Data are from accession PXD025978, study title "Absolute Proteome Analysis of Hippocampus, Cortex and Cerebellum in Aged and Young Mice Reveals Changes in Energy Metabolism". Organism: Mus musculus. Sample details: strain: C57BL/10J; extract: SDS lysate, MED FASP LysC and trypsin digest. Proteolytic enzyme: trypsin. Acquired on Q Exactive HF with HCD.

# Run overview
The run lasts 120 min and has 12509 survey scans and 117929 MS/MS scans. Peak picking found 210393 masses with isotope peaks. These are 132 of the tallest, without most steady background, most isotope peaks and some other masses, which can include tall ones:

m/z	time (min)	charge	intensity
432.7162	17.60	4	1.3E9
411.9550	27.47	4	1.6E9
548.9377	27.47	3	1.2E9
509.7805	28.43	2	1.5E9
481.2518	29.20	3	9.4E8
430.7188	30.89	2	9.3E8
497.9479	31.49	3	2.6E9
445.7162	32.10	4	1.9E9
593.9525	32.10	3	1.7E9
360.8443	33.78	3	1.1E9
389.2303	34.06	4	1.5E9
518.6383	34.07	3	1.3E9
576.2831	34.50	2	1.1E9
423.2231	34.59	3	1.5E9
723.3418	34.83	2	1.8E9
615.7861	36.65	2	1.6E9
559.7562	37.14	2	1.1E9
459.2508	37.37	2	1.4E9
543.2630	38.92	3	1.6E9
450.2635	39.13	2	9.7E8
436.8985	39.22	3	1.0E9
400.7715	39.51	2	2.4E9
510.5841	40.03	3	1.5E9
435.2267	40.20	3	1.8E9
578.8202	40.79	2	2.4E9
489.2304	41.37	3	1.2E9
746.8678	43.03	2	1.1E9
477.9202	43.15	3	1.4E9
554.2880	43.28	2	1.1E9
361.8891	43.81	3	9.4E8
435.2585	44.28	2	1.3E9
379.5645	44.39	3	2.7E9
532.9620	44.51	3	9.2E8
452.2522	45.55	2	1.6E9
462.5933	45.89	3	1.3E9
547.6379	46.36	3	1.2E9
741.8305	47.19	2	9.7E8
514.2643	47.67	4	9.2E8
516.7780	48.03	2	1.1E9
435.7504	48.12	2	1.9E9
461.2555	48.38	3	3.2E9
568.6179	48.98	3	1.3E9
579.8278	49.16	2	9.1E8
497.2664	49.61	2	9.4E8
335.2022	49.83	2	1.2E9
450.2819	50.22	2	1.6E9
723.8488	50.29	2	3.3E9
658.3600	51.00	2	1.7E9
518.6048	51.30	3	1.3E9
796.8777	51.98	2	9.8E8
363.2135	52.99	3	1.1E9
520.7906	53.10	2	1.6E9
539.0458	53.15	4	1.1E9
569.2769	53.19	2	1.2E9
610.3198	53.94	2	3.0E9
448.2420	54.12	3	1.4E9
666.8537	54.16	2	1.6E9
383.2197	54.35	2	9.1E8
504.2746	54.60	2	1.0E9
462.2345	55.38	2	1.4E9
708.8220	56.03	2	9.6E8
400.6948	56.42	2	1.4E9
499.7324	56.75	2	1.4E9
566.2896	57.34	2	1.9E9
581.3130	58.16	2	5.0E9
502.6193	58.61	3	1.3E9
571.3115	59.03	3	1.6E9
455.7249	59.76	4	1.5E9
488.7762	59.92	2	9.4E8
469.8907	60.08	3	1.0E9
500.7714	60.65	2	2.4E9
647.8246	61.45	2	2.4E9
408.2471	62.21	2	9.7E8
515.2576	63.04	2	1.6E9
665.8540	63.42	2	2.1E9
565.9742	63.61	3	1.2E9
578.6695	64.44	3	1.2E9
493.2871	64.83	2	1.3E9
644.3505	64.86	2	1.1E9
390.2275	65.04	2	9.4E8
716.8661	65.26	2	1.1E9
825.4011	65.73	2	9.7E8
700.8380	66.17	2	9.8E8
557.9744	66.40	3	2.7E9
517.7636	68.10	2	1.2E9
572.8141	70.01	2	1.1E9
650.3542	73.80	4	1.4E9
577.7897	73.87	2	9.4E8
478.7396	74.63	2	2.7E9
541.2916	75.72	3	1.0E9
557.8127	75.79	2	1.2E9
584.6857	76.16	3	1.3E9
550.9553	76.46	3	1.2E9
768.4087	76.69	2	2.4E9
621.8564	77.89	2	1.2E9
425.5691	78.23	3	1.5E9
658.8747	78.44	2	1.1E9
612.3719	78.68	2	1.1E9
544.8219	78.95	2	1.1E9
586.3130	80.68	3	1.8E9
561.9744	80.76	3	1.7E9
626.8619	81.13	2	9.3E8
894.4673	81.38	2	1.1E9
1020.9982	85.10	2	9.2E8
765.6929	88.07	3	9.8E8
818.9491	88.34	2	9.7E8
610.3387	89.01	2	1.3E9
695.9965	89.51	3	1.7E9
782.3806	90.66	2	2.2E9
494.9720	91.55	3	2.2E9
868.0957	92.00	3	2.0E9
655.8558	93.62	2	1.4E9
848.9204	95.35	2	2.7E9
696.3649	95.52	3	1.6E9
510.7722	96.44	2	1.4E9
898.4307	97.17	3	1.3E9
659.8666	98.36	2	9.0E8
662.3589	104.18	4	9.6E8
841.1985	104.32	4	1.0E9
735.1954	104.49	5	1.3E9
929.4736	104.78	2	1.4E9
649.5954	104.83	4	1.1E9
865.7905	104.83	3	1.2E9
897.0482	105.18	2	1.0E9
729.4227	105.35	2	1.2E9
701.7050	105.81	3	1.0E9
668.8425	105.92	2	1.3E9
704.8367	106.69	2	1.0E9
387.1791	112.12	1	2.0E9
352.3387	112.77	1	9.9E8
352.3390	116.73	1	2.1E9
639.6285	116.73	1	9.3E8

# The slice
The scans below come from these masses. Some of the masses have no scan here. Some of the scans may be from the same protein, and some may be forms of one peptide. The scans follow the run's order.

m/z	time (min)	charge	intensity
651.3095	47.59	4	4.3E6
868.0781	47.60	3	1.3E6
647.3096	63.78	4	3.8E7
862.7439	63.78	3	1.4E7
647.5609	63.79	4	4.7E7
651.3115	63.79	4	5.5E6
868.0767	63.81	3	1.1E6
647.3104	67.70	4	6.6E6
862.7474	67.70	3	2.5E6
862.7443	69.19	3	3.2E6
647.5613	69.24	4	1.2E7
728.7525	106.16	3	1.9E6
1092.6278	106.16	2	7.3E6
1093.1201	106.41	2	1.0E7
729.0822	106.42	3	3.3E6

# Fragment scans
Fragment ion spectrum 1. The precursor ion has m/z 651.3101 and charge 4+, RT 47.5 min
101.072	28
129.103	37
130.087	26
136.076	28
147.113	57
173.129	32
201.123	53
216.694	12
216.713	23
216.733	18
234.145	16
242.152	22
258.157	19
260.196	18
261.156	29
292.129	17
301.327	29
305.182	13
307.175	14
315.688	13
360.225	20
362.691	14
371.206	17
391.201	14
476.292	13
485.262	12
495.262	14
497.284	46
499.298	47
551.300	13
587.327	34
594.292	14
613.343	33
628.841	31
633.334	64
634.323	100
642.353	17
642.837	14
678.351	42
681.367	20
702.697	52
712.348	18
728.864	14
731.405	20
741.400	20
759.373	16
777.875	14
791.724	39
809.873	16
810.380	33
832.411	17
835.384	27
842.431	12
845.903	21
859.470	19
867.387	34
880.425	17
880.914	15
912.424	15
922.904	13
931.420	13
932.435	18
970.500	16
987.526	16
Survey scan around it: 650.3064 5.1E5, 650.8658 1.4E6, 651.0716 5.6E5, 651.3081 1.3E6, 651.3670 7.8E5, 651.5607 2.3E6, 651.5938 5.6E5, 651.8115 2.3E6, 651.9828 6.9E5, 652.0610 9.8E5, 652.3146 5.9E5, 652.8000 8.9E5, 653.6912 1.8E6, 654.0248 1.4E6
Ions assigned:
| m/z | ion |
|---|---|
| 147.113 | y1 |
| 499.298 | b4 |
| 678.351 | y6 |
| 129.103 | y1-H2O |
| 867.387 | y15^2 |
| 810.380 | b13^2 |
| 613.343 | b5 |
| 136.076 | immonium Y |
| 101.072 | immonium Q |
| 835.384 | y15-CH4SO^2 |
| 130.087 | y1-NH3 |
| 845.903 | b14^2 |
| 741.400 | b6 |
| 258.157 | b2 |
| 260.196 | y2 |
| 371.206 | b6^2 |
| 880.425 | b15-H2O^2 |
| 809.873 | y14^2 |
| 912.424 | y8 |
| 880.914 | b15-NH3^2 |
| 307.175 | b5^2 |
| 362.691 | b6-NH3^2 |
| 728.864 | b12^2 |
| 777.875 | y14-CH4SO^2 |
| 476.292 | y4 |
| 931.420 | y16^2 |
| 922.904 | y16-NH3^2 |
Call: TRLQNQQN(deam)GQRMYASM(ox)SDCLIK (near certain, 99%)

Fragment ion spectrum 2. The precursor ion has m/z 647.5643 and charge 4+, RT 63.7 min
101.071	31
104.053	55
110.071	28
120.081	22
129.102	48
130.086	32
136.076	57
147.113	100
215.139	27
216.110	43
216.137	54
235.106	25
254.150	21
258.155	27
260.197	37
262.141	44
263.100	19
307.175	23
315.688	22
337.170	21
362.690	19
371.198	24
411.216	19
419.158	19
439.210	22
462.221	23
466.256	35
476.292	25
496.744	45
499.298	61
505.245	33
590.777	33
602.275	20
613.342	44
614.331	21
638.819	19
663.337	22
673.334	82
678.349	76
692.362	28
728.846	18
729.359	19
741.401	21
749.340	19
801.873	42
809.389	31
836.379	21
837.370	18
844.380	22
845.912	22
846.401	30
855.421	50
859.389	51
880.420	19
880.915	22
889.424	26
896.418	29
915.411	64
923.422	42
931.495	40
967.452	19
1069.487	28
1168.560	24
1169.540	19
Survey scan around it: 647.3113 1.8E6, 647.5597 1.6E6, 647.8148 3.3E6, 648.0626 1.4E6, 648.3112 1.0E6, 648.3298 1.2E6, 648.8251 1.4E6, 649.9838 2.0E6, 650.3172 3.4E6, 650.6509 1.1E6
Ions assigned:
| m/z | ion |
|---|---|
| 147.113 | y1 |
| 678.349 | y6 |
| 499.298 | b4 |
| 136.076 | immonium Y |
| 104.053 | immonium M |
| 859.389 | y15^2 |
| 129.102 | y1-H2O |
| 613.342 | b5 |
| 923.422 | y16^2 |
| 801.873 | y14^2 |
| 260.197 | y2 |
| 130.086 | y1-NH3 |
| 101.071 | immonium Q |
| 809.389 | y7 |
| 896.418 | y8 |
| 258.155 | b2 |
| 889.424 | b15^2 |
| 476.292 | y4 |
| 235.106 | YA internal |
| 307.175 | b5^2 |
| 880.915 | b15-NH3^2 |
| 845.912 | b14^2 |
| 663.337 | b11^2 |
| 741.401 | b6 |
| 967.452 | y9 |
| 880.420 | b15-H2O^2 |
| 362.690 | b6-NH3^2 |
| 419.158 | SDCL internal |
Call: TRLQNQQN(deam)GQRMYASMSDCLIK isolated at M+1 (very likely, 90%)

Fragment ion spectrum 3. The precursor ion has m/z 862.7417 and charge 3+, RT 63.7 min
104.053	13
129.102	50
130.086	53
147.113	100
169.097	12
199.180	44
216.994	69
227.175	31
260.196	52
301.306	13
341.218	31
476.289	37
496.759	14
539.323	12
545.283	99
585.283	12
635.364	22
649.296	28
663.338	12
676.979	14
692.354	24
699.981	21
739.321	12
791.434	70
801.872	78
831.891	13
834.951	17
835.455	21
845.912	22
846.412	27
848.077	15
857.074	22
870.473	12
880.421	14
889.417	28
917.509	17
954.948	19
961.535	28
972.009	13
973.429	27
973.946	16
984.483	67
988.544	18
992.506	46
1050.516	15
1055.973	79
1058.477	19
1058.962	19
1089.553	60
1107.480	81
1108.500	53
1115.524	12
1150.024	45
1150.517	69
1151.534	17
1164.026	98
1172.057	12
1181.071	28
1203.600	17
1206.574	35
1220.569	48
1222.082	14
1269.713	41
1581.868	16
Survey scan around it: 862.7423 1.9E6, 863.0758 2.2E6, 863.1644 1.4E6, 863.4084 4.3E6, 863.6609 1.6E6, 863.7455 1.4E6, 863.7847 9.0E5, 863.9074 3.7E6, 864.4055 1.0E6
Compared with scan 1, the neutral mass is about 16.01 Da lighter. Shared peaks include that scan's b14^2, y1, y2 and y4. Shifted by that mass, divided by the ion's charge: scan 1's y14^2 to 801.872.
Ions assigned:
| m/z | ion |
|---|---|
| 147.113 | y1 |
| 1164.026 | b20^2 |
| 1107.480 | b19^2 |
| 1055.973 | b18^2 |
| 801.872 | y14^2 |
| 984.483 | b8 |
| 1108.500 | y19^2 |
| 130.086 | y1-NH3 |
| 260.196 | y2 |
| 129.102 | y1-H2O |
| 1220.569 | b21^2 |
| 199.180 | LI-CO internal |
| 476.289 | y4 |
| 227.175 | LI internal |
| 889.417 | b15^2 |
| 846.412 | b14^2 13C |
| 845.912 | b14^2 |
| 857.074 | p-NH3^3 |
| 954.948 | b16^2 |
| 880.421 | b15-H2O^2 |
| 104.053 | immonium M |
| 585.283 | b10^2 |
| 663.338 | b11^2 |
Call: TRLQNQQN(deam)GQRMYASMSDCLIK (very likely, 95%)

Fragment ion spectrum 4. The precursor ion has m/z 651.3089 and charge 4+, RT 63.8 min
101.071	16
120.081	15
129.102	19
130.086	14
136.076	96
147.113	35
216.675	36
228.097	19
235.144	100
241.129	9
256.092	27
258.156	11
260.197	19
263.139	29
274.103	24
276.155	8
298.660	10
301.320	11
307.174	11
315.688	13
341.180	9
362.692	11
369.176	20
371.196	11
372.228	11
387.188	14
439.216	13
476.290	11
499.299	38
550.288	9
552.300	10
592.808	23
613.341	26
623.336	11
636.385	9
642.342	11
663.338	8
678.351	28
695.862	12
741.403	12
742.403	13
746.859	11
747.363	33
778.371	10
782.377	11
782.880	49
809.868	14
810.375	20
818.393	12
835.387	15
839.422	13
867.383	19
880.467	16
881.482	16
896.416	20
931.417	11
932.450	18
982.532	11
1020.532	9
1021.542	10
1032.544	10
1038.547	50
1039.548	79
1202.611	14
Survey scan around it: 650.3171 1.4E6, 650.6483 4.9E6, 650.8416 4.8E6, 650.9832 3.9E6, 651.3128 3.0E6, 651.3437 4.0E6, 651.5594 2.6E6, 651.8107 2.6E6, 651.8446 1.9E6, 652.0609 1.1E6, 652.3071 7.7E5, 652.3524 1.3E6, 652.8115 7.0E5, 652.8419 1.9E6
The same precursor as scan 1, but 16 min later. A modification may sit on another residue here, which would move the fragments between the two sites. Recurring here: scan 1's b6, y1, y2, y4, y6, y14^2, y15^2 and y16^2.
Ions assigned:
| m/z | ion |
|---|---|
| 136.076 | immonium Y |
| 499.299 | b4 |
| 147.113 | y1 |
| 678.351 | y6 |
| 613.341 | b5 |
| 896.416 | y8 |
| 810.375 | y14^2 13C |
| 129.102 | y1-H2O |
| 867.383 | y15^2 |
| 260.197 | y2 |
| 101.071 | immonium Q |
| 835.387 | y15-CH4SO^2 |
| 809.868 | y14^2 |
| 130.086 | y1-NH3 |
| 818.393 | b13^2 |
| 741.403 | b6 |
| 258.156 | b2 |
| 362.692 | b6-NH3^2 |
| 476.290 | y4 |
| 307.174 | b5^2 |
| 931.417 | y16^2 |
| 298.660 | b5-NH3^2 |
| 241.129 | b2-NH3 |
| 663.338 | b11^2 |
Call: TRLQNQQN(deam)GQRM(ox)YASMSDCLIK (very likely, 95%); else TRLQNQQN(deam)GQRMYASM(ox)SDCLIK (long shot, 5%)
Localization is not certain.

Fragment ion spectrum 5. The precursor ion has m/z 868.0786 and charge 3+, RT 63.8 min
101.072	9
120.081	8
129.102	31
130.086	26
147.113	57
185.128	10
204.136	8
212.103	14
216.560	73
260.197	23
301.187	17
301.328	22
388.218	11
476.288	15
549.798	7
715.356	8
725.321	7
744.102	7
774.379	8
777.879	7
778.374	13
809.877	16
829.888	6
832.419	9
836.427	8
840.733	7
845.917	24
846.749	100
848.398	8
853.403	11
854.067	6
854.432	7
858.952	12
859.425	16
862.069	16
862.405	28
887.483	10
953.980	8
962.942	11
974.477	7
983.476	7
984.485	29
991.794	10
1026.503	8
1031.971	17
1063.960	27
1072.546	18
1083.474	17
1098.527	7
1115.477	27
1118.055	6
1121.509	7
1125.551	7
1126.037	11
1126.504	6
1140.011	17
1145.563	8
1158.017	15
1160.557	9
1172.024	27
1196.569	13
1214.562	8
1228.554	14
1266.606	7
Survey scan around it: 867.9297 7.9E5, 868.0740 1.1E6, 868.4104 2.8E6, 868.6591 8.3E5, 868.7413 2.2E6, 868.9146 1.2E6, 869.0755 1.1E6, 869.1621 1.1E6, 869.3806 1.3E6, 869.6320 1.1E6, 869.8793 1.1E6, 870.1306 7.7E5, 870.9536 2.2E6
Same neutral mass as scan 1, in a different charge state, but 16 min later. Recurring here: scan 1's b14^2, y1, y2, y4 and y14^2.
Ions assigned:
| m/z | ion |
|---|---|
| 846.749 | p-CH4SO^3 |
| 147.113 | y1 |
| 129.102 | y1-H2O |
| 984.485 | b8 |
| 862.405 | p-NH3^3 |
| 1115.477 | b19^2 |
| 1172.024 | b20^2 |
| 1063.960 | b18^2 |
| 130.086 | y1-NH3 |
| 845.917 | b14^2 |
| 260.197 | y2 |
| 809.877 | y14^2 |
| 862.069 | p-H2O^3 |
| 476.288 | y4 |
| 1228.554 | b21^2 |
| 778.374 | y14-CH4SO^2 13C |
| 962.942 | b16^2 |
| 101.072 | immonium Q |
| 777.879 | y14-CH4SO^2 |
Call: TRLQNQQN(deam)GQRMYASM(ox)SDCLIK (likely, 80%); else TRLQN(deam)QQNGQRMYASM(ox)SDCLIK (long shot, 5%); else something unlisted (long shot, 15%)
Localization is not certain.

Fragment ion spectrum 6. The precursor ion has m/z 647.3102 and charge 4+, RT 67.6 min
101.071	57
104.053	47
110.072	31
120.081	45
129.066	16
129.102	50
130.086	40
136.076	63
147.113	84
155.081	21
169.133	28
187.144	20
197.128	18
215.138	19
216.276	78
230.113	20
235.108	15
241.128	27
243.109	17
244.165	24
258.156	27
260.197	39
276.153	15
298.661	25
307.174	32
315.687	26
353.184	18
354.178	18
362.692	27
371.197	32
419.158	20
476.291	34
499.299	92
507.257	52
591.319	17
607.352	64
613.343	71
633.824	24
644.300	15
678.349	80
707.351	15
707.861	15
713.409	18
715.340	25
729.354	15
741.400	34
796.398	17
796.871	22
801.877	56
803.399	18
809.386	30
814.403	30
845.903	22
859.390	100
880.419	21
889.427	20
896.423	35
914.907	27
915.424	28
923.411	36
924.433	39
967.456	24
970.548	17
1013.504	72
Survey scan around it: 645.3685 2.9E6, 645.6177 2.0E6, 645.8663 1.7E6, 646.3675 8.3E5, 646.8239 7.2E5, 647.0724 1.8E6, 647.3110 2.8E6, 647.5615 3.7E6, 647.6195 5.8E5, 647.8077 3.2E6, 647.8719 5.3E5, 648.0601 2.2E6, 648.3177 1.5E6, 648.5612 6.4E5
The same neutral mass as scan 3, at another charge, but 4 min later. Recurring here: that scan's b14^2, b15^2, y1, y2, y4 and y14^2.
Ions assigned:
| m/z | ion |
|---|---|
| 859.390 | y15^2 |
| 499.299 | b4 |
| 147.113 | y1 |
| 678.349 | y6 |
| 613.343 | b5 |
| 136.076 | immonium Y |
| 101.071 | immonium Q |
| 801.877 | y14^2 |
| 129.102 | y1-H2O |
| 104.053 | immonium M |
| 130.086 | y1-NH3 |
| 260.197 | y2 |
| 923.411 | y16^2 |
| 896.423 | y8 |
| 741.400 | b6 |
| 476.291 | y4 |
| 307.174 | b5^2 |
| 809.386 | y7 |
| 241.128 | b2-NH3 |
| 914.907 | y16-NH3^2 |
| 362.692 | b6-NH3^2 |
| 258.156 | b2 |
| 298.661 | b5-NH3^2 |
| 967.456 | y9 |
| 845.903 | b14^2 |
| 880.419 | b15-H2O^2 |
| 889.427 | b15^2 |
| 187.144 | y3^2 |
| 419.158 | SDCL internal |
| 713.409 | a6 |
| 243.109 | QN internal |
| 591.319 | y5 |
| 235.108 | YA internal |
Call: TRLQNQQN(deam)GQRMYASMSDCLIK (near certain, 99%)

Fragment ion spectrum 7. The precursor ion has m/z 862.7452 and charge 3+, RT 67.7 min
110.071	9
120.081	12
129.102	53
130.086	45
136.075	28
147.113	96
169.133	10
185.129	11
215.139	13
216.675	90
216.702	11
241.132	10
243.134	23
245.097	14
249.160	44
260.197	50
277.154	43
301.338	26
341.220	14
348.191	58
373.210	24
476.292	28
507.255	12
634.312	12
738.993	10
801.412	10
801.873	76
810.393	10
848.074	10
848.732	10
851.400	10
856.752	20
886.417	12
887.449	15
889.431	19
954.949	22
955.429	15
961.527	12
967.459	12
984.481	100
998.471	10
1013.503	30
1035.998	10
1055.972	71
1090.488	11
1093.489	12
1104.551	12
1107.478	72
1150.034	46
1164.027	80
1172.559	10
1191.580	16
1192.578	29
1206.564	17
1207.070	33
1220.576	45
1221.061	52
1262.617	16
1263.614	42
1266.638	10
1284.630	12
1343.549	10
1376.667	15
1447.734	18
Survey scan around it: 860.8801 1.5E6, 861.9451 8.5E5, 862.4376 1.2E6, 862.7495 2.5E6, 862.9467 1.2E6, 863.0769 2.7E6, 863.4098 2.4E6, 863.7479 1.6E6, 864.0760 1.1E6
Same neutral mass as scan 6, at another charge and at about the same time. Shared peaks include that scan's b15^2, y1, y2, y4, y9 and y14^2.
Ions assigned:
| m/z | ion |
|---|---|
| 984.481 | b8 |
| 147.113 | y1 |
| 1164.027 | b20^2 |
| 801.873 | y14^2 |
| 1107.478 | b19^2 |
| 1055.972 | b18^2 |
| 129.102 | y1-H2O |
| 260.197 | y2 |
| 1220.576 | b21^2 |
| 130.086 | y1-NH3 |
| 136.075 | immonium Y |
| 476.292 | y4 |
| 954.949 | b16^2 |
| 856.752 | p-H2O^3 |
| 889.431 | b15^2 |
| 967.459 | y9 |
| 810.393 | b13^2 |
| 998.471 | b17^2 |
| 241.132 | b2-NH3 |
Call: TRLQNQQN(deam)GQRMYASMSDCLIK (very likely, 85%); else something unlisted (long shot, 15%)

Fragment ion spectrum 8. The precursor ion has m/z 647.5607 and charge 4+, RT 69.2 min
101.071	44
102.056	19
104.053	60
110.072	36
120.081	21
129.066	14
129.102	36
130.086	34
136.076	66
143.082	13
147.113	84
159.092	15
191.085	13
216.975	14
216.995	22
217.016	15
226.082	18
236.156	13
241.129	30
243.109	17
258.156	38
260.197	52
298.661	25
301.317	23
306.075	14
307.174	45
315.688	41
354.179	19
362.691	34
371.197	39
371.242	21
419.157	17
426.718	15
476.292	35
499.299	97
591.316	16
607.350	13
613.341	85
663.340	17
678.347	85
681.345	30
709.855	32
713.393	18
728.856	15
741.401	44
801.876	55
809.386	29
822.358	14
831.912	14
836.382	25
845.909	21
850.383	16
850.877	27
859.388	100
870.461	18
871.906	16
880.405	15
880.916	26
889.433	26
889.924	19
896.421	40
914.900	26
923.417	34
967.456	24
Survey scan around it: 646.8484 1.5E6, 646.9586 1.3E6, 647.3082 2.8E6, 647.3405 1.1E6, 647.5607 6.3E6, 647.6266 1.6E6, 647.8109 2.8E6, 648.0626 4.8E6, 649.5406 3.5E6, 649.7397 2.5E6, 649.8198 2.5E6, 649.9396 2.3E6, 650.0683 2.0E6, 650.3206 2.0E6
Ions assigned:
| m/z | ion |
|---|---|
| 859.388 | y15^2 |
| 499.299 | b4 |
| 613.341 | b5 |
| 678.347 | y6 |
| 147.113 | y1 |
| 136.076 | immonium Y |
| 104.053 | immonium M |
| 801.876 | y14^2 |
| 260.197 | y2 |
| 307.174 | b5^2 |
| 101.071 | immonium Q |
| 741.401 | b6 |
| 896.421 | y8 |
| 258.156 | b2 |
| 129.102 | y1-H2O |
| 476.292 | y4 |
| 130.086 | y1-NH3 |
| 923.417 | y16^2 |
| 362.691 | b6-NH3^2 |
| 241.129 | b2-NH3 |
| 809.386 | y7 |
| 850.877 | y15-NH3^2 |
| 880.916 | b15-NH3^2 |
| 914.900 | y16-NH3^2 |
| 298.661 | b5-NH3^2 |
| 967.456 | y9 |
| 845.909 | b14^2 |
| 371.242 | b3 |
| 243.109 | QN internal |
| 663.340 | b11^2 |
| 419.157 | SDCL internal |
| 850.383 | y15-H2O^2 |
| 591.316 | y5 |
| 426.718 | b7-NH3^2 |
| 728.856 | b12^2 |
| 306.075 | SDC internal |
Call: TRLQNQQN(deam)GQRMYASMSDCLIK isolated at M+1 (very likely, 90%)

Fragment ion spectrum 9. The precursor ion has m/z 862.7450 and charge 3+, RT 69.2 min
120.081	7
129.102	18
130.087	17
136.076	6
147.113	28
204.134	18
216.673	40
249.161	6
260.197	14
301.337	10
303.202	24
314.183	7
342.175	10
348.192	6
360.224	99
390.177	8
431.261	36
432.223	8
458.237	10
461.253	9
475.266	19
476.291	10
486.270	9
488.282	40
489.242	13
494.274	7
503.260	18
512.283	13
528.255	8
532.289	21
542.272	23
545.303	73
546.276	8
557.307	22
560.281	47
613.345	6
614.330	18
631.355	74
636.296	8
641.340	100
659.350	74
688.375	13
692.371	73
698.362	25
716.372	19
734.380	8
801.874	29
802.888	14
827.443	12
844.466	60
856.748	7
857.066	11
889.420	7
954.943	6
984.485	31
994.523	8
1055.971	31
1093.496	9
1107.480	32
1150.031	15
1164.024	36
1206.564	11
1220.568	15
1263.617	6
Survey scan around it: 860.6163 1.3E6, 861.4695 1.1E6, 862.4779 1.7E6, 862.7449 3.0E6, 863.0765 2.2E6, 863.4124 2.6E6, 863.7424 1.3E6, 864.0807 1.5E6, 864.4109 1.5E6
Same precursor as scan 7, but 2 min later. The peaks in common include scan 7's b18^2, b19^2, b20^2, b21^2, y1, y2, y4 and y14^2.
Ions assigned:
| m/z | ion |
|---|---|
| 1164.024 | b20^2 |
| 1107.480 | b19^2 |
| 1055.971 | b18^2 |
| 984.485 | b8 |
| 801.874 | y14^2 |
| 147.113 | y1 |
| 129.102 | y1-H2O |
| 130.087 | y1-NH3 |
| 1220.568 | b21^2 |
| 260.197 | y2 |
| 857.066 | p-NH3^3 |
| 476.291 | y4 |
| 889.420 | b15^2 |
| 856.748 | p-H2O^3 |
| 136.076 | immonium Y |
| 954.943 | b16^2 |
| 613.345 | b5 |
Call: TRLQNQQN(deam)GQRMYASMSDCLIK (likely, 70%); else TRLQN(deam)QQNGQRMYASMSDCLIK (long shot, 15%); else something unlisted (long shot, 15%)
Localization is not certain.

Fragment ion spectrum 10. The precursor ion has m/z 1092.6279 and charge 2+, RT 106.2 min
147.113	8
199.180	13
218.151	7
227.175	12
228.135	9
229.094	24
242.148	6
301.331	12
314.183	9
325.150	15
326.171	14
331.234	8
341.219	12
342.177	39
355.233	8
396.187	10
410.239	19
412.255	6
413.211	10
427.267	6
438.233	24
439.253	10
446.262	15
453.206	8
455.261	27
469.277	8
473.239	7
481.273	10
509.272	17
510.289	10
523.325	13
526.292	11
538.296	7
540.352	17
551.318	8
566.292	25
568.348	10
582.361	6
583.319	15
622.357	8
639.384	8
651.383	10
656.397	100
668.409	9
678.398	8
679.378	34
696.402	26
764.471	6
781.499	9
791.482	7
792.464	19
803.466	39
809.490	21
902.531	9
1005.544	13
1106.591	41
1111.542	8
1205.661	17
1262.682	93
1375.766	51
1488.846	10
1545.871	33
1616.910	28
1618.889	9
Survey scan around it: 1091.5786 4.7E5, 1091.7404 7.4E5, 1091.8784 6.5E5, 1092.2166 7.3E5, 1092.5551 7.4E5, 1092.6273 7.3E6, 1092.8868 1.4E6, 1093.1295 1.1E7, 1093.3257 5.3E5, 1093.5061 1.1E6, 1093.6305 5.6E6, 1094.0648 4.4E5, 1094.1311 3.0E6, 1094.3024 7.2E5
Ions assigned:
| m/z | ion |
|---|---|
| 656.397 | y6 |
| 1262.682 | y12 |
| 1375.766 | y13 |
| 1106.591 | y10 |
| 803.466 | y7 |
| 342.177 | INGG internal |
| 679.378 | b8-NH3 |
| 1545.871 | y15 |
| 1616.910 | y16 |
| 455.261 | b5 |
| 696.402 | b8 |
| 438.233 | b5-NH3 |
| 229.094 | NGG internal |
| 809.490 | b9 |
| 792.464 | b9-NH3 |
| 1205.661 | y11 |
| 540.352 | a6 |
| 446.262 | y4 |
| 326.171 | PID internal |
| 1005.544 | y9 |
| 199.180 | a2 |
| 227.175 | b2 |
| 341.219 | b3 |
| 510.289 | PIDLA internal |
| 439.253 | PIDL internal |
| 1488.846 | y14 |
| 568.348 | b6 |
| 228.135 | IN internal |
| 781.499 | a9 |
| 668.409 | a8 |
| 902.531 | y8 |
| 331.234 | y3 |
| 678.398 | b8-H2O |
| 355.233 | IAGL internal |
| 551.318 | b6-NH3 |
| 622.357 | b7-NH3 |
| 639.384 | b7 |
| 147.113 | y1 |
| 473.239 | FPID internal |
| 791.482 | b9-H2O |
| 218.151 | y2 |
| 242.148 | GIA internal |
| 427.267 | a5 |
Call: LINGGIAGLIGVTCVFPIDLAK (near certain, 99%)

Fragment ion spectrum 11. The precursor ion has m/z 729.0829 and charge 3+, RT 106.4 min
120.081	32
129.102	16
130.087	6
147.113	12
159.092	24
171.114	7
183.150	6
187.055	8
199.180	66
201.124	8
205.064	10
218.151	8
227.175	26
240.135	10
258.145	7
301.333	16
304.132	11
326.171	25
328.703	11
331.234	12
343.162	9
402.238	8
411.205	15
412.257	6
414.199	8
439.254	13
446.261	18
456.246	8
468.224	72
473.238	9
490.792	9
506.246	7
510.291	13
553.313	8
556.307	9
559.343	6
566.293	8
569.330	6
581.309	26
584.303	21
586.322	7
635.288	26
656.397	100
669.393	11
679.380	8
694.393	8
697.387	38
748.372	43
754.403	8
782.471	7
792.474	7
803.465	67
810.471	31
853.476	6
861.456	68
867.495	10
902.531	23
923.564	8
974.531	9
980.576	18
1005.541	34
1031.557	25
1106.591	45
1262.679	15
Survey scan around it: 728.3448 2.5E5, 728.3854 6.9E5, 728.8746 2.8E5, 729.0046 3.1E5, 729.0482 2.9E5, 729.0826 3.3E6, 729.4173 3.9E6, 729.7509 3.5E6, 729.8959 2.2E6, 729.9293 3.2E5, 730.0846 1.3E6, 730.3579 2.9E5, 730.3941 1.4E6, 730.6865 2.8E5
Compared with scan 10, the neutral mass is about 0.99 Da heavier. Shared peaks include scan 10's y3, y4, y6, y7, y8, y9, y10 and y12. Moved by the same mass: that scan's b5 to 456.246, b6 to 569.330, b8 to 697.387, b9 to 810.471.
Ions assigned:
| m/z | ion |
|---|---|
| 656.397 | y6 |
| 803.465 | y7 |
| 199.180 | a2 |
| 1106.591 | y10 |
| 697.387 | b8 |
| 1005.541 | y9 |
| 120.081 | immonium F |
| 810.471 | b9 |
| 227.175 | b2 |
| 326.171 | PID internal |
| 902.531 | y8 |
| 980.576 | b11 |
| 446.261 | y4 |
| 129.102 | y1-H2O |
| 1262.679 | y12 |
| 510.291 | PIDLA internal |
| 439.254 | PIDL internal |
| 331.234 | y3 |
| 147.113 | y1 |
| 328.703 | y6^2 |
| 669.393 | a8 |
| 304.132 | VTC internal |
| 205.064 | TC internal |
| 240.135 | GVT-H2O internal |
| 343.162 | IN(deam)GG internal |
| 473.238 | FPID internal |
| 679.380 | b8-H2O |
| 187.055 | TC-H2O internal |
| 456.246 | b5 |
| 218.151 | y2 |
| 201.124 | y2-NH3 |
| 402.238 | y7^2 |
| 923.564 | b10 |
| 171.114 | GI internal |
| 258.145 | GVT internal |
| 569.330 | b6 |
| 559.343 | y5 |
| 130.087 | y1-NH3 |
Call: LIN(deam)GGIAGLIGVTCVFPIDLAK (very likely, 95%)

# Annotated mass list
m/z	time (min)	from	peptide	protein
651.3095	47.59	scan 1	TRLQNQQN(deam)GQRMYASM(ox)SDCLIK	Slc25a22
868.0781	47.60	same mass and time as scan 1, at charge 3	TRLQNQQN(deam)GQRMYASM(ox)SDCLIK	Slc25a22
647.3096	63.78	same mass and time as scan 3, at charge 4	TRLQNQQN(deam)GQRMYASMSDCLIK	Slc25a22
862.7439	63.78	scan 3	TRLQNQQN(deam)GQRMYASMSDCLIK	Slc25a22
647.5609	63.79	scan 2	TRLQNQQN(deam)GQRMYASMSDCLIK isolated at M+1	Slc25a22
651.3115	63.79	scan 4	TRLQNQQN(deam)GQRM(ox)YASMSDCLIK (site uncertain)	Slc25a22
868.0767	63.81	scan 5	TRLQNQQN(deam)GQRMYASM(ox)SDCLIK (site uncertain)	Slc25a22
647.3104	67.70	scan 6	TRLQNQQN(deam)GQRMYASMSDCLIK	Slc25a22
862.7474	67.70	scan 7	TRLQNQQN(deam)GQRMYASMSDCLIK	Slc25a22
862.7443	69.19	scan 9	TRLQNQQN(deam)GQRMYASMSDCLIK (site uncertain)	Slc25a22
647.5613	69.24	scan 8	TRLQNQQN(deam)GQRMYASMSDCLIK isolated at M+1	Slc25a22
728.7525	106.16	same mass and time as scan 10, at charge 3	LINGGIAGLIGVTCVFPIDLAK	Slc25a22
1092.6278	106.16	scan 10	LINGGIAGLIGVTCVFPIDLAK	Slc25a22
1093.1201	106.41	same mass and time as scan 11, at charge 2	LIN(deam)GGIAGLIGVTCVFPIDLAK	Slc25a22
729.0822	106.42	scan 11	LIN(deam)GGIAGLIGVTCVFPIDLAK	Slc25a22

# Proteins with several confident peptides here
- Scans 1, 2, 3, 4, 5, 6, 7, 8, 9, 10 and 11: 2 peptides of Mitochondrial glutamate carrier 1 (Slc25a22, Q9D6M3). These scans cover residues 12-55 of its 323 residues.